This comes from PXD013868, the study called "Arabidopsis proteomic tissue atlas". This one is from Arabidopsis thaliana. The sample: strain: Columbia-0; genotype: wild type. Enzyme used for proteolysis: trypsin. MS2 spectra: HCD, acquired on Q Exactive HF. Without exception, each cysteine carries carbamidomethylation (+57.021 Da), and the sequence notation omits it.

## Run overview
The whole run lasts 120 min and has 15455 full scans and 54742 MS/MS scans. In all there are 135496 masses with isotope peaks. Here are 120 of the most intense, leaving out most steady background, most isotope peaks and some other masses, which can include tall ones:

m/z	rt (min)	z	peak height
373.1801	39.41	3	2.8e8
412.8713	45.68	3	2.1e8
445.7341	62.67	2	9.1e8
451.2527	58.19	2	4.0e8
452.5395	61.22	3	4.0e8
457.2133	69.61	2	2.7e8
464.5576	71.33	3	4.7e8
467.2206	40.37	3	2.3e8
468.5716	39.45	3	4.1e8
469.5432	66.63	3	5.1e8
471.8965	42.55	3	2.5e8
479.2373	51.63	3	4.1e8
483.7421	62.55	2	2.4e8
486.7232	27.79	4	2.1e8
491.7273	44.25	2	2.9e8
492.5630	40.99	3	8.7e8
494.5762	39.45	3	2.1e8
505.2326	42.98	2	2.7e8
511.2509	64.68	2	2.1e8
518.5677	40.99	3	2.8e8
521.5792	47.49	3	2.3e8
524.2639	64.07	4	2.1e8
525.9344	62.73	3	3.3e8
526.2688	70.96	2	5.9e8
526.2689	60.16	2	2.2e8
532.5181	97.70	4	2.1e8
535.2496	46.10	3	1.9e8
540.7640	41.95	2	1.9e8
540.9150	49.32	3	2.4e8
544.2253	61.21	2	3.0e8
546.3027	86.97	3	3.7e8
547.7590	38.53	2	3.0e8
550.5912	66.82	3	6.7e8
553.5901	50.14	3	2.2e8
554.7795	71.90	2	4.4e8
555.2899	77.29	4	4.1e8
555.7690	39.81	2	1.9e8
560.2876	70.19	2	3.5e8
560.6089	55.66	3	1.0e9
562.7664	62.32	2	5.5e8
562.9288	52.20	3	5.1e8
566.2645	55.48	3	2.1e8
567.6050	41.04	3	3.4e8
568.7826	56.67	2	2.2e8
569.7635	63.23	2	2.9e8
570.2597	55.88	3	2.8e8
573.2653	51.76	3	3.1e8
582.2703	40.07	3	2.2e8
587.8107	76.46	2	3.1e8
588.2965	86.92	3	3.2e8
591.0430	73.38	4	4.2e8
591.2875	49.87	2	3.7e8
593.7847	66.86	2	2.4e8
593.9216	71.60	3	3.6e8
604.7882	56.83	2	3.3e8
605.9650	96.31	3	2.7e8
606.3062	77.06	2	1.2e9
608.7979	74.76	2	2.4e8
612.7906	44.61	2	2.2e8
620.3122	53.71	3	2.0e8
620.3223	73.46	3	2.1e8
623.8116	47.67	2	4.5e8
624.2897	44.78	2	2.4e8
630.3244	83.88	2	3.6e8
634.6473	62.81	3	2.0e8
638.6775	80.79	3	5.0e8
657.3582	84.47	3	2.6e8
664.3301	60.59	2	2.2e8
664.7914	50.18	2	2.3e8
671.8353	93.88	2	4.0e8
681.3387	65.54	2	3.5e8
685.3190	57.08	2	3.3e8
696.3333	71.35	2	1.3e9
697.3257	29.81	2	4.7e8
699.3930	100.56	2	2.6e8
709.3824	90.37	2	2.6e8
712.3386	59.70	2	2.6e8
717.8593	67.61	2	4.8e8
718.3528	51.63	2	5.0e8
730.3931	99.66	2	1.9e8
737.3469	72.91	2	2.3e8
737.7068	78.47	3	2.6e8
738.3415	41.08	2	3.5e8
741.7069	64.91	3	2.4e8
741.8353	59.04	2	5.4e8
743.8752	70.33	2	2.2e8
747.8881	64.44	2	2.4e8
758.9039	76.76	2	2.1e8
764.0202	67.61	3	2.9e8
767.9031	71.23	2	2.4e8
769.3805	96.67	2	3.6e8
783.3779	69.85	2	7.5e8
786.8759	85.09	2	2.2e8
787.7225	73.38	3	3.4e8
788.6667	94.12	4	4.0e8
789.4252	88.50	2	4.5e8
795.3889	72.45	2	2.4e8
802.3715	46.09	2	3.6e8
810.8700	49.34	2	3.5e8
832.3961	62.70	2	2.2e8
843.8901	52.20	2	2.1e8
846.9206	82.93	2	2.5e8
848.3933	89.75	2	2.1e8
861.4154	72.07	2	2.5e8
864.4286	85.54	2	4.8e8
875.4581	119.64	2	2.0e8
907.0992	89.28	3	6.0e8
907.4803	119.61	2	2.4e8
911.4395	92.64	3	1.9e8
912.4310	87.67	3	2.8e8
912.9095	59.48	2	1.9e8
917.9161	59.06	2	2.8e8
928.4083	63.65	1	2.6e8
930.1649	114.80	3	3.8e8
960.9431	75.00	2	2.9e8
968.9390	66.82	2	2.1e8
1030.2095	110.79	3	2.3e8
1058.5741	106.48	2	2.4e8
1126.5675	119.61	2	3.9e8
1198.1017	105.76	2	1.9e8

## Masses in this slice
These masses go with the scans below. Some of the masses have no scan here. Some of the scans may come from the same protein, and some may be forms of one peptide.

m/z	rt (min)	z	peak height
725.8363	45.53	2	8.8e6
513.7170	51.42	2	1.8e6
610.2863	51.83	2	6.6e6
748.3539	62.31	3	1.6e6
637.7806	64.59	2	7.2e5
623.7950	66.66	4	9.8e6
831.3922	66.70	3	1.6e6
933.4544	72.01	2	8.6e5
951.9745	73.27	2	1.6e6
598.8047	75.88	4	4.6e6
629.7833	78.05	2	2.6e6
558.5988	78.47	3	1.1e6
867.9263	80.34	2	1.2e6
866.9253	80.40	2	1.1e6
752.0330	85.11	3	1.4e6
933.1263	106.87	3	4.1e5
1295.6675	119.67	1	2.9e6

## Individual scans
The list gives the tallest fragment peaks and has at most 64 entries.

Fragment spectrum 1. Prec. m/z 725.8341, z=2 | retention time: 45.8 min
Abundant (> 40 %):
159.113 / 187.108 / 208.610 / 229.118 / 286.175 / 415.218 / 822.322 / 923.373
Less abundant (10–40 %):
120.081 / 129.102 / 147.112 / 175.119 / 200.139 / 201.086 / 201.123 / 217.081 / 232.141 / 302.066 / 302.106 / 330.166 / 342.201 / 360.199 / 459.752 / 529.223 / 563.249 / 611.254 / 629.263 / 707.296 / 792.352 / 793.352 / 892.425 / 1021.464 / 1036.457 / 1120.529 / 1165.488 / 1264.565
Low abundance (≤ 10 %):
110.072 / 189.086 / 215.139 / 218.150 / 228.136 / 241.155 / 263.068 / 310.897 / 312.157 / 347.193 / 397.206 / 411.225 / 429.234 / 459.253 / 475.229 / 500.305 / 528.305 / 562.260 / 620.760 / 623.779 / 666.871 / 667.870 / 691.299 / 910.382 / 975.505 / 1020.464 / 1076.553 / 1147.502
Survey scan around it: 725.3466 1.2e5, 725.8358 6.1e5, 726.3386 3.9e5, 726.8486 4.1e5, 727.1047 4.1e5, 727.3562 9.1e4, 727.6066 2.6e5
Peak annotations: [(175.12, "y1 +R"), (232.14, "y2 +G"), (707.30, "y7"), (822.32, "y8 +N[+0.9840]"), (923.37, "y9 +T"), (1036.46, "y10 +L"), (1165.49, "y11 +E"), (1264.57, "y12 +V"), (187.11, "b2 +SV"), (286.18, "b3 +V"), (415.22, "b4 +E"), (528.31, "b5 +L"), (623.78, "y12-H2O++"), (397.21, "b4-H2O"), (159.11, "a2"), (500.31, "a5"), (189.09, "internal TN[+0.9840]-CO"), (201.12, "internal VE-CO"), (215.14, "internal LT"), (217.08, "internal TN[+0.9840]"), (229.12, "internal VE"), (312.16, "internal LTN[+0.9840]-H2O"), (330.17, "internal LTN[+0.9840]"), (342.20, "internal VEL")]
Interpretation: SVVELTN[+0.9840]GSSEDGR
Match probability: 99%

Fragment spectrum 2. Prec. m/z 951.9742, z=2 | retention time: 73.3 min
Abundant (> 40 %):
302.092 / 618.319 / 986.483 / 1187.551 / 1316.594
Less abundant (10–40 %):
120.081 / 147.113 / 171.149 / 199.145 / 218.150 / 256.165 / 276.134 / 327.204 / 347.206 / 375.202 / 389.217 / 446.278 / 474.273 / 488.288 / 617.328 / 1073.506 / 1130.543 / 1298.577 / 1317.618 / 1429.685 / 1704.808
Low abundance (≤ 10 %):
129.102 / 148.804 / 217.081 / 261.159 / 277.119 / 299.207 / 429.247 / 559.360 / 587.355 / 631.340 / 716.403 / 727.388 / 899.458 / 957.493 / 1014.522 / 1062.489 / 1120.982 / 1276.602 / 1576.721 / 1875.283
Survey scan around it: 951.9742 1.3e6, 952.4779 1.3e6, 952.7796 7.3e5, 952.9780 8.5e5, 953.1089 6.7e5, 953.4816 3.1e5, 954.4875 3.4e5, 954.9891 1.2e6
Peak annotations: nothing assigned
Interpretation: no reliable match

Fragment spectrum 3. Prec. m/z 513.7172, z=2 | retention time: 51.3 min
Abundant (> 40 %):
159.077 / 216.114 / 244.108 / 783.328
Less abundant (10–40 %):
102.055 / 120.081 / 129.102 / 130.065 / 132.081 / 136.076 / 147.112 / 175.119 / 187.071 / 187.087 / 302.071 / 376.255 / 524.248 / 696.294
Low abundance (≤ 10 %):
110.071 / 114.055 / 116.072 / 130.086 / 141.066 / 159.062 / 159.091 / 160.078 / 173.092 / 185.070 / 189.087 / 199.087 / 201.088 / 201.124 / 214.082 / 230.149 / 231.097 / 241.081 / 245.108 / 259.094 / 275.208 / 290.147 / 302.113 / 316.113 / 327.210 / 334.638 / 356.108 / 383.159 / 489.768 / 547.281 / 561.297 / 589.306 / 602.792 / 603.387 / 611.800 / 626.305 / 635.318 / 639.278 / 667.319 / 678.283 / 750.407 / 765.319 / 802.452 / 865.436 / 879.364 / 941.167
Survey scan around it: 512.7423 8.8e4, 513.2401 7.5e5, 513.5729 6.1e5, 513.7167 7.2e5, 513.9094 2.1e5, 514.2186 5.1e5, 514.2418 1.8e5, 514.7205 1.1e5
Peak annotations: [(175.12, "y1 +R"), (290.15, "y2 +D"), (524.25, "y4 +SF"), (639.28, "y5 +D"), (696.29, "y6 +G"), (783.33, "y7 +S"), (244.11, "b2 +GW"), (678.28, "y6-H2O"), (765.32, "y7-H2O"), (383.16, "y7-H2O++"), (216.11, "a2"), (120.08, "Imm-F"), (159.09, "Imm-W")]
Interpretation: GWSGDSFDR
Match probability: 99%

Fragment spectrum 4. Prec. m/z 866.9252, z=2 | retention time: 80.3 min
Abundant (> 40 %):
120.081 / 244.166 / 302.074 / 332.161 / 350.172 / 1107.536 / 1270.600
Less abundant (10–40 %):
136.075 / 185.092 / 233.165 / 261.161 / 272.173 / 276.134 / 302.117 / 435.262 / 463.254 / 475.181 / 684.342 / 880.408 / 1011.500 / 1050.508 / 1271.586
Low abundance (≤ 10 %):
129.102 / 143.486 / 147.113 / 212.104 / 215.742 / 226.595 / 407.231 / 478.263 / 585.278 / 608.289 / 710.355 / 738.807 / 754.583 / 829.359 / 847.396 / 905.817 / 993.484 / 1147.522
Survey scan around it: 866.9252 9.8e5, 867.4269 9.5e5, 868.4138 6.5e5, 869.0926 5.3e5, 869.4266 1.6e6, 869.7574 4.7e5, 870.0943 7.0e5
Peak annotations: [(147.11, "y1 +K"), (244.17, "y2 +P"), (407.23, "y3 +Y"), (478.26, "y4 +A"), (880.41, "y8"), (993.48, "y9 +L"), (1050.51, "y10 +G"), (1107.54, "y11 +G"), (1270.60, "y12 +Y"), (350.17, "b3 +TTF"), (463.25, "b4 +L"), (129.10, "y1-H2O"), (185.09, "b2-H2O"), (332.16, "b3-H2O"), (435.26, "a4"), (233.17, "internal FL-CO"), (261.16, "internal FL"), (120.08, "Imm-F"), (136.08, "Imm-Y")]
Interpretation: TTFLYGGLGSEEAYPK
Match probability: 99%

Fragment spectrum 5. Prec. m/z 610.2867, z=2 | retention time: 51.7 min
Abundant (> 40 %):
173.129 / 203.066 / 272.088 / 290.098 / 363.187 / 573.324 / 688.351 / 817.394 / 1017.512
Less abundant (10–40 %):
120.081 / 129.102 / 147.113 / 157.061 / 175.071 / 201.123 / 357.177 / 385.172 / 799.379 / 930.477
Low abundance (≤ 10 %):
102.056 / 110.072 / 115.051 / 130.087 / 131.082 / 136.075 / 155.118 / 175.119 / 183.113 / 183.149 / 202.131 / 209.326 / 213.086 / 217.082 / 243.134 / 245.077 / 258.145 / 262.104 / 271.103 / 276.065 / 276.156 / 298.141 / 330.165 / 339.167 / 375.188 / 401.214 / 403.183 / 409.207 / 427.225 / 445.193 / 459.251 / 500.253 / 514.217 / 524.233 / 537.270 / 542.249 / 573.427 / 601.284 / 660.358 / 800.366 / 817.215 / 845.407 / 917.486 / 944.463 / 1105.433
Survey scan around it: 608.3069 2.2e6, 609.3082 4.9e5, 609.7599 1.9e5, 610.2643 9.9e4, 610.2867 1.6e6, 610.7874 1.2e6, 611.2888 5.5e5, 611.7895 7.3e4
Peak annotations: [(147.11, "y1 +K"), (276.16, "y2 +E"), (363.19, "y3 +S"), (573.32, "y5 +PI"), (688.35, "y6 +D"), (817.39, "y7 +E"), (930.48, "y8 +L"), (1017.51, "y9 +S"), (203.07, "b2 +SD"), (290.10, "b3 +S"), (403.18, "b4 +L"), (129.10, "y1-H2O"), (130.09, "y1-NH3"), (258.15, "y2-H2O"), (799.38, "y7-H2O"), (800.37, "y7-NH3"), (500.25, "y9-H2O++"), (272.09, "b3-H2O"), (385.17, "b4-H2O"), (514.22, "b5-H2O"), (175.07, "a2"), (262.10, "a3"), (375.19, "a4"), (601.28, "precursor-H2O++"), (173.13, "internal SL-CO"), (183.11, "internal SL-H2O"), (201.12, "internal SL"), (213.09, "internal DP"), (217.08, "internal SE"), (243.13, "internal LE"), (245.08, "internal ED"), (330.17, "internal SLE"), (445.19, "internal DSLE"), (102.06, "Imm-E")]
Interpretation: SDSLEDPISEK
Match probability: 99%

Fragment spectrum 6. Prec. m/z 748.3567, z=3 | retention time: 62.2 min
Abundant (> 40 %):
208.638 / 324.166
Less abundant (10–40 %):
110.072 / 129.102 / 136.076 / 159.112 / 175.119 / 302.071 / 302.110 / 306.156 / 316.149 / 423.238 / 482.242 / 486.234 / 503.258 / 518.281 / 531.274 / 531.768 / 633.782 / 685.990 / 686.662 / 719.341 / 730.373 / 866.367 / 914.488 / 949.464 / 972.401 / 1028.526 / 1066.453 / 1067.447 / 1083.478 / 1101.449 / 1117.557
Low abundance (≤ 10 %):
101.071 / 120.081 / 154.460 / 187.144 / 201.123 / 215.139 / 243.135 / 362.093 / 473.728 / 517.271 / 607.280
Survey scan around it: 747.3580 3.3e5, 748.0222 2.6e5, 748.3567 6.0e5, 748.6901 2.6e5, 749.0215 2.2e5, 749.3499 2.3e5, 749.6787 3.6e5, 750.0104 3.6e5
Peak annotations: [(175.12, "y1 +R"), (972.40, "y7"), (1101.45, "y8 +E"), (685.99, "y16+++"), (324.17, "b3 +SVH"), (423.24, "b4 +V"), (914.49, "b8"), (1028.53, "b9 +N"), (306.16, "b3-H2O"), (159.11, "a2"), (110.07, "Imm-H"), (136.08, "Imm-Y")]
Interpretation: SVHVTYLNNLEEDDM[+15.9949]YKR picked at isotope +1
Match probability: 90%

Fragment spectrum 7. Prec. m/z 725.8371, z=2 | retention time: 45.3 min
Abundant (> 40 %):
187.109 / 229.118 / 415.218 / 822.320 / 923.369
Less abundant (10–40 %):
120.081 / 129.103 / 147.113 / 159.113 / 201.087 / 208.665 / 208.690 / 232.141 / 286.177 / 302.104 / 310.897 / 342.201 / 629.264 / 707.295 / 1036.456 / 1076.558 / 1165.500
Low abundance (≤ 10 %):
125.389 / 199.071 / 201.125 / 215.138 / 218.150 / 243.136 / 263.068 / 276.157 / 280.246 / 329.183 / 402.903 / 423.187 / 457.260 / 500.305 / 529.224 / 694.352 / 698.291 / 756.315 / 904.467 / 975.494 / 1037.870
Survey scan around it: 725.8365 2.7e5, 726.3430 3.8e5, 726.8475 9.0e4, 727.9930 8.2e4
The same precursor as scan 1. Recurring here: that scan's b3, b4, y2, y7, y8, y9, y10 and y11.
Peak annotations: [(232.14, "y2 +GR"), (707.30, "y7"), (822.32, "y8 +N[+0.9840]"), (923.37, "y9 +T"), (1036.46, "y10 +L"), (1165.50, "y11 +E"), (187.11, "b2 +SV"), (286.18, "b3 +V"), (415.22, "b4 +E"), (159.11, "a2"), (201.13, "internal VE-CO"), (215.14, "internal LT"), (229.12, "internal VE"), (243.14, "internal EL"), (342.20, "internal VEL")]
Interpretation: SVVELTN[+0.9840]GSSEDGR
Match probability: 99%

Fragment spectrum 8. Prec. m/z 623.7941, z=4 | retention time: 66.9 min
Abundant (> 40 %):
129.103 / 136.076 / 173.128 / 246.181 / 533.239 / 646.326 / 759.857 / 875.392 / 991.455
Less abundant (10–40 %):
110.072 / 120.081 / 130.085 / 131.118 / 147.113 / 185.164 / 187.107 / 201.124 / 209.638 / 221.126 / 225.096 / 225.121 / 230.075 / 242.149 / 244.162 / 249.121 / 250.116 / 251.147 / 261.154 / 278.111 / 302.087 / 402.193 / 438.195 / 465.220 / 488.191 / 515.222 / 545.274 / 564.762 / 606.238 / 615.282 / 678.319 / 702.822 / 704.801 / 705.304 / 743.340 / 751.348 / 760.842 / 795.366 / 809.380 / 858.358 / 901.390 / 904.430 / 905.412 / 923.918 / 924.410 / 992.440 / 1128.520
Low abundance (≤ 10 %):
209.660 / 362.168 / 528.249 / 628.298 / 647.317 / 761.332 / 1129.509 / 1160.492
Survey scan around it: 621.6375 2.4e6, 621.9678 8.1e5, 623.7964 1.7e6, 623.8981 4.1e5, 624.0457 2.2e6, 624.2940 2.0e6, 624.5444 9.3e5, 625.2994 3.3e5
Peak annotations: [(147.11, "y1 +K"), (246.18, "y2 +V"), (678.32, "y6"), (904.43, "y8 +PE"), (991.46, "y9 +S"), (1128.52, "y10 +H"), (564.76, "y10++"), (702.82, "y12++ +YL"), (759.86, "y13++ +N"), (809.38, "y14++ +V"), (923.92, "y16++ +ND"), (402.19, "b4"), (533.24, "b5 +M"), (646.33, "b6 +L"), (875.39, "b8 +ND"), (438.20, "b8++"), (751.35, "b13++"), (129.10, "y1-H2O"), (130.09, "y1-NH3"), (515.22, "b5-H2O"), (743.34, "b7-NH3"), (858.36, "b8-NH3"), (225.10, "internal HS"), (230.08, "internal ND"), (278.11, "internal NY"), (110.07, "Imm-H"), (136.08, "Imm-Y")]
Interpretation: KGESMLNDVNYLHSPETSEDVK
Match probability: 99%

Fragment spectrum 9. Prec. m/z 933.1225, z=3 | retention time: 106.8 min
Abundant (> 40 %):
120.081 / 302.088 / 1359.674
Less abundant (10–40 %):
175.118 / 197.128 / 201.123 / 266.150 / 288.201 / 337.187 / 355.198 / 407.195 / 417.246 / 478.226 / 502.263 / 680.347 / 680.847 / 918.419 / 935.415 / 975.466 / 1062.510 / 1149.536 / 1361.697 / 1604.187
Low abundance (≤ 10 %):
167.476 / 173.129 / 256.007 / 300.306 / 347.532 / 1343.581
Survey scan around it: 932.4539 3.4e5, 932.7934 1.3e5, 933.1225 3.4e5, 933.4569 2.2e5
Peak annotations: [(175.12, "y1 +R"), (288.20, "y2 +I"), (417.25, "y3 +E"), (975.47, "y8"), (1062.51, "y9 +S"), (1149.54, "y10 +S"), (1359.67, "y12 +PL"), (680.35, "y12++"), (935.42, "b8"), (918.42, "b8-NH3"), (173.13, "internal SI-CO"), (197.13, "internal PV"), (201.12, "internal SI"), (355.20, "internal PVSA"), (502.26, "internal PVSAF"), (120.08, "Imm-F"), (680.85, "y12++ isotope")]
Interpretation: LNACFESIPVSAFPLSSDSQDIEIR picked at isotope +2
Match probability: 85%
Competing matches: another sequence or form, 15%

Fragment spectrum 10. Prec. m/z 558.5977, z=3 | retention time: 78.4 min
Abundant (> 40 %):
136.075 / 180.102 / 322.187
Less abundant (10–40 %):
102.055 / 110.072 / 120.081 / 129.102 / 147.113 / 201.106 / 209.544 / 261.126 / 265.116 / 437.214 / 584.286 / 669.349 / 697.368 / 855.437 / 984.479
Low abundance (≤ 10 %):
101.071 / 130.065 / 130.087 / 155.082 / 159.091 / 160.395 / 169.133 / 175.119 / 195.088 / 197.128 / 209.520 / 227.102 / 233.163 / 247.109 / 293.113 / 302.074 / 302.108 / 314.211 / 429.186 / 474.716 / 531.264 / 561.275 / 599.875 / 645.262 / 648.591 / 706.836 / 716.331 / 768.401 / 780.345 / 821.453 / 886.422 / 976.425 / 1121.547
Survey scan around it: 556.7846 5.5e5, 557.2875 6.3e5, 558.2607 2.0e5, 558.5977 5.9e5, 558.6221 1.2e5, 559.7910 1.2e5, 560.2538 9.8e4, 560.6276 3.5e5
Peak annotations: [(175.12, "y1 +R"), (322.19, "y2 +F"), (437.21, "y3 +D"), (584.29, "y4 +F"), (697.37, "y5 +L"), (768.40, "y6 +A"), (855.44, "y7 +S"), (984.48, "y8 +E"), (1121.55, "y9 +H"), (561.28, "y9++"), (706.84, "y11++ +YQ"), (780.35, "y12++ +M[+15.9949]"), (261.13, "b2 +LM[+15.9949]"), (976.43, "b8"), (197.13, "b2-CH4SO"), (429.19, "internal YQH"), (101.07, "Imm-Q"), (102.06, "Imm-E"), (110.07, "Imm-H"), (120.08, "Imm-F"), (136.08, "Imm-Y")]
Interpretation: LM[+15.9949]YQHESALFDFR picked at isotope +1
Match probability: 99%

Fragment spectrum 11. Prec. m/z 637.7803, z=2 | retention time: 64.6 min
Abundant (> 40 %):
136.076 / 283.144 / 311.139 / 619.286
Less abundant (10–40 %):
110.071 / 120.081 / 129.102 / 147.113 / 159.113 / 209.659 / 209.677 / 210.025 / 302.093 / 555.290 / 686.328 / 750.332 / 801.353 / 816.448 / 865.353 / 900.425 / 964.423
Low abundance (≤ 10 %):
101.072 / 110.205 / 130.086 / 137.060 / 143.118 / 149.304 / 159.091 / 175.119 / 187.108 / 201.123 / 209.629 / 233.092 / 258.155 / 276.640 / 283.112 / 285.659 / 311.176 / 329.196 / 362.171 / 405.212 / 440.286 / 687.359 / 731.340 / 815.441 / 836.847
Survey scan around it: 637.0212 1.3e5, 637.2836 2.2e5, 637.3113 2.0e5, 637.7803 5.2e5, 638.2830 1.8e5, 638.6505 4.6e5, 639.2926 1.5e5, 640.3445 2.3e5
Peak annotations: [(175.12, "y1 +R"), (619.29, "y5"), (750.33, "y6 +M"), (865.35, "y7 +D"), (964.42, "y8 +V"), (311.14, "b2 +YF"), (258.16, "y2-CH4SO"), (555.29, "y5-CH4SO"), (686.33, "y6-CH4SO"), (801.35, "y7-CH4SO"), (900.43, "y8-CH4SO"), (283.14, "a2"), (362.17, "internal FVD"), (120.08, "Imm-F"), (136.08, "Imm-Y")]
Interpretation: YFVDMPAEM[+15.9949]R
Match probability: 99%

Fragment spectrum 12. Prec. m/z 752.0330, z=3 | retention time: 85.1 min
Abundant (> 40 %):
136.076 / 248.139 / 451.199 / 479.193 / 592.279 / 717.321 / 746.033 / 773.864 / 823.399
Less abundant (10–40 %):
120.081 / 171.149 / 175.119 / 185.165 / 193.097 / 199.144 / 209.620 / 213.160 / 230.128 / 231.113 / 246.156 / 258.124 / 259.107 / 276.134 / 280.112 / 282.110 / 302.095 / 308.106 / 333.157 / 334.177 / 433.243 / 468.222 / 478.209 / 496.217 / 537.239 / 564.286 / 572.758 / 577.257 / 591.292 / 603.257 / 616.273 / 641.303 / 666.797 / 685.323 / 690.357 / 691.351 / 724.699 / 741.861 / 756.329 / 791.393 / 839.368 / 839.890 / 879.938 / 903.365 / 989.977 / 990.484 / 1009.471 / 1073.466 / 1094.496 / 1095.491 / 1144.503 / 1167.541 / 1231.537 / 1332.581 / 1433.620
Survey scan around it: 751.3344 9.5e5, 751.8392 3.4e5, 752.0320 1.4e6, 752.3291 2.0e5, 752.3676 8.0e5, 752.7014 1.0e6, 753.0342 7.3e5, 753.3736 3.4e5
Peak annotations: [(175.12, "y1 +R"), (246.16, "y2 +A"), (641.30, "y5 +HEE"), (756.33, "y6 +D"), (903.37, "y7 +M[+15.9949]"), (1073.47, "y9 +GI"), (537.24, "y9++"), (1144.50, "y10 +A"), (572.76, "y10++"), (1231.54, "y11 +S"), (616.27, "y11++"), (1332.58, "y12 +T"), (666.80, "y12++"), (1433.62, "y13 +T"), (717.32, "y13++"), (773.86, "y14++ +L"), (823.40, "y15++ +V"), (879.94, "y16++ +I"), (989.98, "y18++ +GY"), (276.13, "b2 +QF"), (333.16, "b3 +G"), (496.22, "b4 +Y"), (839.37, "y7-CH4SO"), (1009.47, "y9-CH4SO"), (1167.54, "y11-CH4SO"), (685.32, "y13-CH4SO++"), (741.86, "y14-CH4SO++"), (791.39, "y15-CH4SO++"), (258.12, "b2-H2O"), (259.11, "b2-NH3"), (478.21, "b4-H2O"), (479.19, "b4-NH3"), (591.29, "b5-H2O"), (592.28, "b5-NH3"), (690.36, "b6-H2O"), (691.35, "b6-NH3"), (248.14, "a2"), (468.22, "a4"), (746.03, "precursor-H2O+++"), (185.17, "internal IV-CO"), (213.16, "internal IV"), (334.18, "internal GYI"), (433.24, "internal GYIV"), (120.08, "Imm-F"), (136.08, "Imm-Y"), (990.48, "y18++ isotope")]
Interpretation: QFGYIVLTTSAGIM[+15.9949]DHEEAR
Match probability: 99%

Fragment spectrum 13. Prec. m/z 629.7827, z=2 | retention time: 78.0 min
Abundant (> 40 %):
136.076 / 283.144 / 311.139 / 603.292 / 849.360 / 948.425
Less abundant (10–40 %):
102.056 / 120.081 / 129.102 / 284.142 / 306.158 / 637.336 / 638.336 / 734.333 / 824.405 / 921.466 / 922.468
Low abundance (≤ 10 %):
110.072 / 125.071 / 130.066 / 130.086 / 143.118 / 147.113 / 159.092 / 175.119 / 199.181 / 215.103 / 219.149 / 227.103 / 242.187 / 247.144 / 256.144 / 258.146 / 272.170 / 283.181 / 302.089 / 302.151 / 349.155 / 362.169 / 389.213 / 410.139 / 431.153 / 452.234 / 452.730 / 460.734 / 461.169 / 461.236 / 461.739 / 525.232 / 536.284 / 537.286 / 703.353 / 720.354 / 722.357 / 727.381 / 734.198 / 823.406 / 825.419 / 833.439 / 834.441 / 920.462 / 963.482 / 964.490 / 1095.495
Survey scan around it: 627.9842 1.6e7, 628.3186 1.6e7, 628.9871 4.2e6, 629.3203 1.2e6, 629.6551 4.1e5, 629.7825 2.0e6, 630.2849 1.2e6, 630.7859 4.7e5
Against scan 11, this peptide measures about 16.00 Da lighter. Recurring here: scan 11's b2 and y1. Shifted by that mass: scan 11's y5 to 603.29, y6 to 734.33, y7 to 849.36, y8 to 948.43.
Peak annotations: [(175.12, "y1 +R"), (306.16, "y2 +M"), (603.29, "y5 +PAE"), (302.15, "y5++"), (734.33, "y6 +M"), (849.36, "y7 +D"), (948.43, "y8 +V"), (1095.50, "y9 +F"), (311.14, "b2 +YF"), (525.23, "b4 +VD"), (283.14, "a2"), (215.10, "internal VD"), (219.15, "internal FV-CO"), (247.14, "internal FV"), (362.17, "internal FVD"), (102.06, "Imm-E"), (120.08, "Imm-F"), (136.08, "Imm-Y")]
Interpretation: YFVDMPAEMR
Match probability: 99%

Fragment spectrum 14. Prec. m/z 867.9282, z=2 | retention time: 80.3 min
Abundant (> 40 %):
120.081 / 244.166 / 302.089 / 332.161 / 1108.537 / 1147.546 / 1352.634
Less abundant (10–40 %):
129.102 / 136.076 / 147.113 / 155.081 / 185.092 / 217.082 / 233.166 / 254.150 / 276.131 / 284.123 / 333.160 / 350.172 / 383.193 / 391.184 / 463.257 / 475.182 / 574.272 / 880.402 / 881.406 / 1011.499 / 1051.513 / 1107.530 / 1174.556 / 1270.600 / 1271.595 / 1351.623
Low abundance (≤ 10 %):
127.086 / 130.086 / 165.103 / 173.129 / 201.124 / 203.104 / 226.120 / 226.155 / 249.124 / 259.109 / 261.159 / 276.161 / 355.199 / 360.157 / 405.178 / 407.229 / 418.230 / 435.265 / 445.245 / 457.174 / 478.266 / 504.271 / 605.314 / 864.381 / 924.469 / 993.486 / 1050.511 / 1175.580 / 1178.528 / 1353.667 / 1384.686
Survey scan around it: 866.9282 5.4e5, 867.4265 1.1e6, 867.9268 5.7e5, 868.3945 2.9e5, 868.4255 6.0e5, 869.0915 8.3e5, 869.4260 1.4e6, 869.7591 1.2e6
Peak annotations: [(147.11, "y1 +K"), (244.17, "y2 +P"), (407.23, "y3 +Y"), (478.27, "y4 +A"), (880.40, "y8"), (993.49, "y9 +L"), (1050.51, "y10 +G"), (1107.53, "y11 +G"), (1270.60, "y12 +Y"), (203.10, "b2 +TT"), (350.17, "b3 +F"), (463.26, "b4 +L"), (129.10, "y1-H2O"), (130.09, "y1-NH3"), (226.16, "y2-H2O"), (185.09, "b2-H2O"), (332.16, "b3-H2O"), (445.25, "b4-H2O"), (1108.54, "b11-H2O"), (217.08, "internal SE"), (233.17, "internal FL-CO"), (249.12, "internal TF"), (261.16, "internal FL"), (120.08, "Imm-F"), (136.08, "Imm-Y"), (881.41, "y8 isotope"), (1051.51, "y10 isotope"), (1271.60, "y12 isotope")]
Interpretation: TTFLYGGLGSEEAYPK picked at isotope +2
Match probability: 99%

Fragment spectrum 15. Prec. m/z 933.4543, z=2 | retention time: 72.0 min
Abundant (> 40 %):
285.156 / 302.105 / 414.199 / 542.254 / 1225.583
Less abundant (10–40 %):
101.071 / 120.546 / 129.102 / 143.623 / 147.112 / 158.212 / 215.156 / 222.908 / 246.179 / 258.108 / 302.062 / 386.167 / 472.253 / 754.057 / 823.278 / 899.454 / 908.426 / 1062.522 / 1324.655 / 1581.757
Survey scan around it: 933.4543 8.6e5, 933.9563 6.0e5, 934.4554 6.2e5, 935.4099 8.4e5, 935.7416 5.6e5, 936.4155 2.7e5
Peak annotations: [(147.11, "y1 +K"), (472.25, "y4 +SHT"), (899.45, "y8"), (1062.52, "y9 +Y"), (1225.58, "y10 +Y"), (1324.66, "y11 +V"), (1581.76, "y13 +EQ"), (285.16, "b2 +[+43.0058]-IQ"), (414.20, "b3 +E"), (542.25, "b4 +Q"), (129.10, "a1"), (258.11, "internal QE"), (386.17, "internal QEQ"), (101.07, "Imm-Q")]
Interpretation: [+43.0058]-IQEQVYYGQIESHTK
Match probability: 85%
Competing matches: another sequence or form, 15%

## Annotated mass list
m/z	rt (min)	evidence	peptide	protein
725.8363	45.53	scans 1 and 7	SVVELTN[+0.9840]GSSEDGR	UBP1A
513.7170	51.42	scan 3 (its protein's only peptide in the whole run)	GWSGDSFDR	At2g36330 (rests on one peptide)
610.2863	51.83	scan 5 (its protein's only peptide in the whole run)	SDSLEDPISEK	GAUT7 (rests on one peptide)
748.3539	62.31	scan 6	SVHVTYLNNLEEDDM[+15.9949]YKR picked at isotope +1	UGGT
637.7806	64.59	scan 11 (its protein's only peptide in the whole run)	YFVDMPAEM[+15.9949]R	ABCG35 (rests on one peptide)
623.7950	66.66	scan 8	KGESMLNDVNYLHSPETSEDVK	UGGT
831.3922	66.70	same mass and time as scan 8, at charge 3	KGESMLNDVNYLHSPETSEDVK	UGGT
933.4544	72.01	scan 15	[+43.0058]-IQEQVYYGQIESHTK	UGGT
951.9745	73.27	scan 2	unassigned	-
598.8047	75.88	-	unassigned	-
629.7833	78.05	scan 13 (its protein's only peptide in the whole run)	YFVDMPAEMR	ABCG35 (rests on one peptide)
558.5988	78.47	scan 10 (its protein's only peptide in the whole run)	LM[+15.9949]YQHESALFDFR picked at isotope +1	VPS45 (rests on one peptide)
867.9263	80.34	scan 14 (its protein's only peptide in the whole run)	TTFLYGGLGSEEAYPK picked at isotope +2	At1g67720 (rests on one peptide)
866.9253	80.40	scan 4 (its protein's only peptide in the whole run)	TTFLYGGLGSEEAYPK	At1g67720 (rests on one peptide)
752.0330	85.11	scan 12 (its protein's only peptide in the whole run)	QFGYIVLTTSAGIM[+15.9949]DHEEAR	RPS15AA (or a close relative) (rests on one peptide)
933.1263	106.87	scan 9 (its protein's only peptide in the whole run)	LNACFESIPVSAFPLSSDSQDIEIR picked at isotope +2	KING1 (rests on one peptide)
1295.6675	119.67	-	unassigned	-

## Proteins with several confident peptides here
- Scans 6, 8 and 15: 3 peptides of UDP-glucose:glycoprotein glucosyltransferase (UGGT, Q0WL80). These scans cover residues 456-473, 690-704 and 741-762 of its 1613 residues.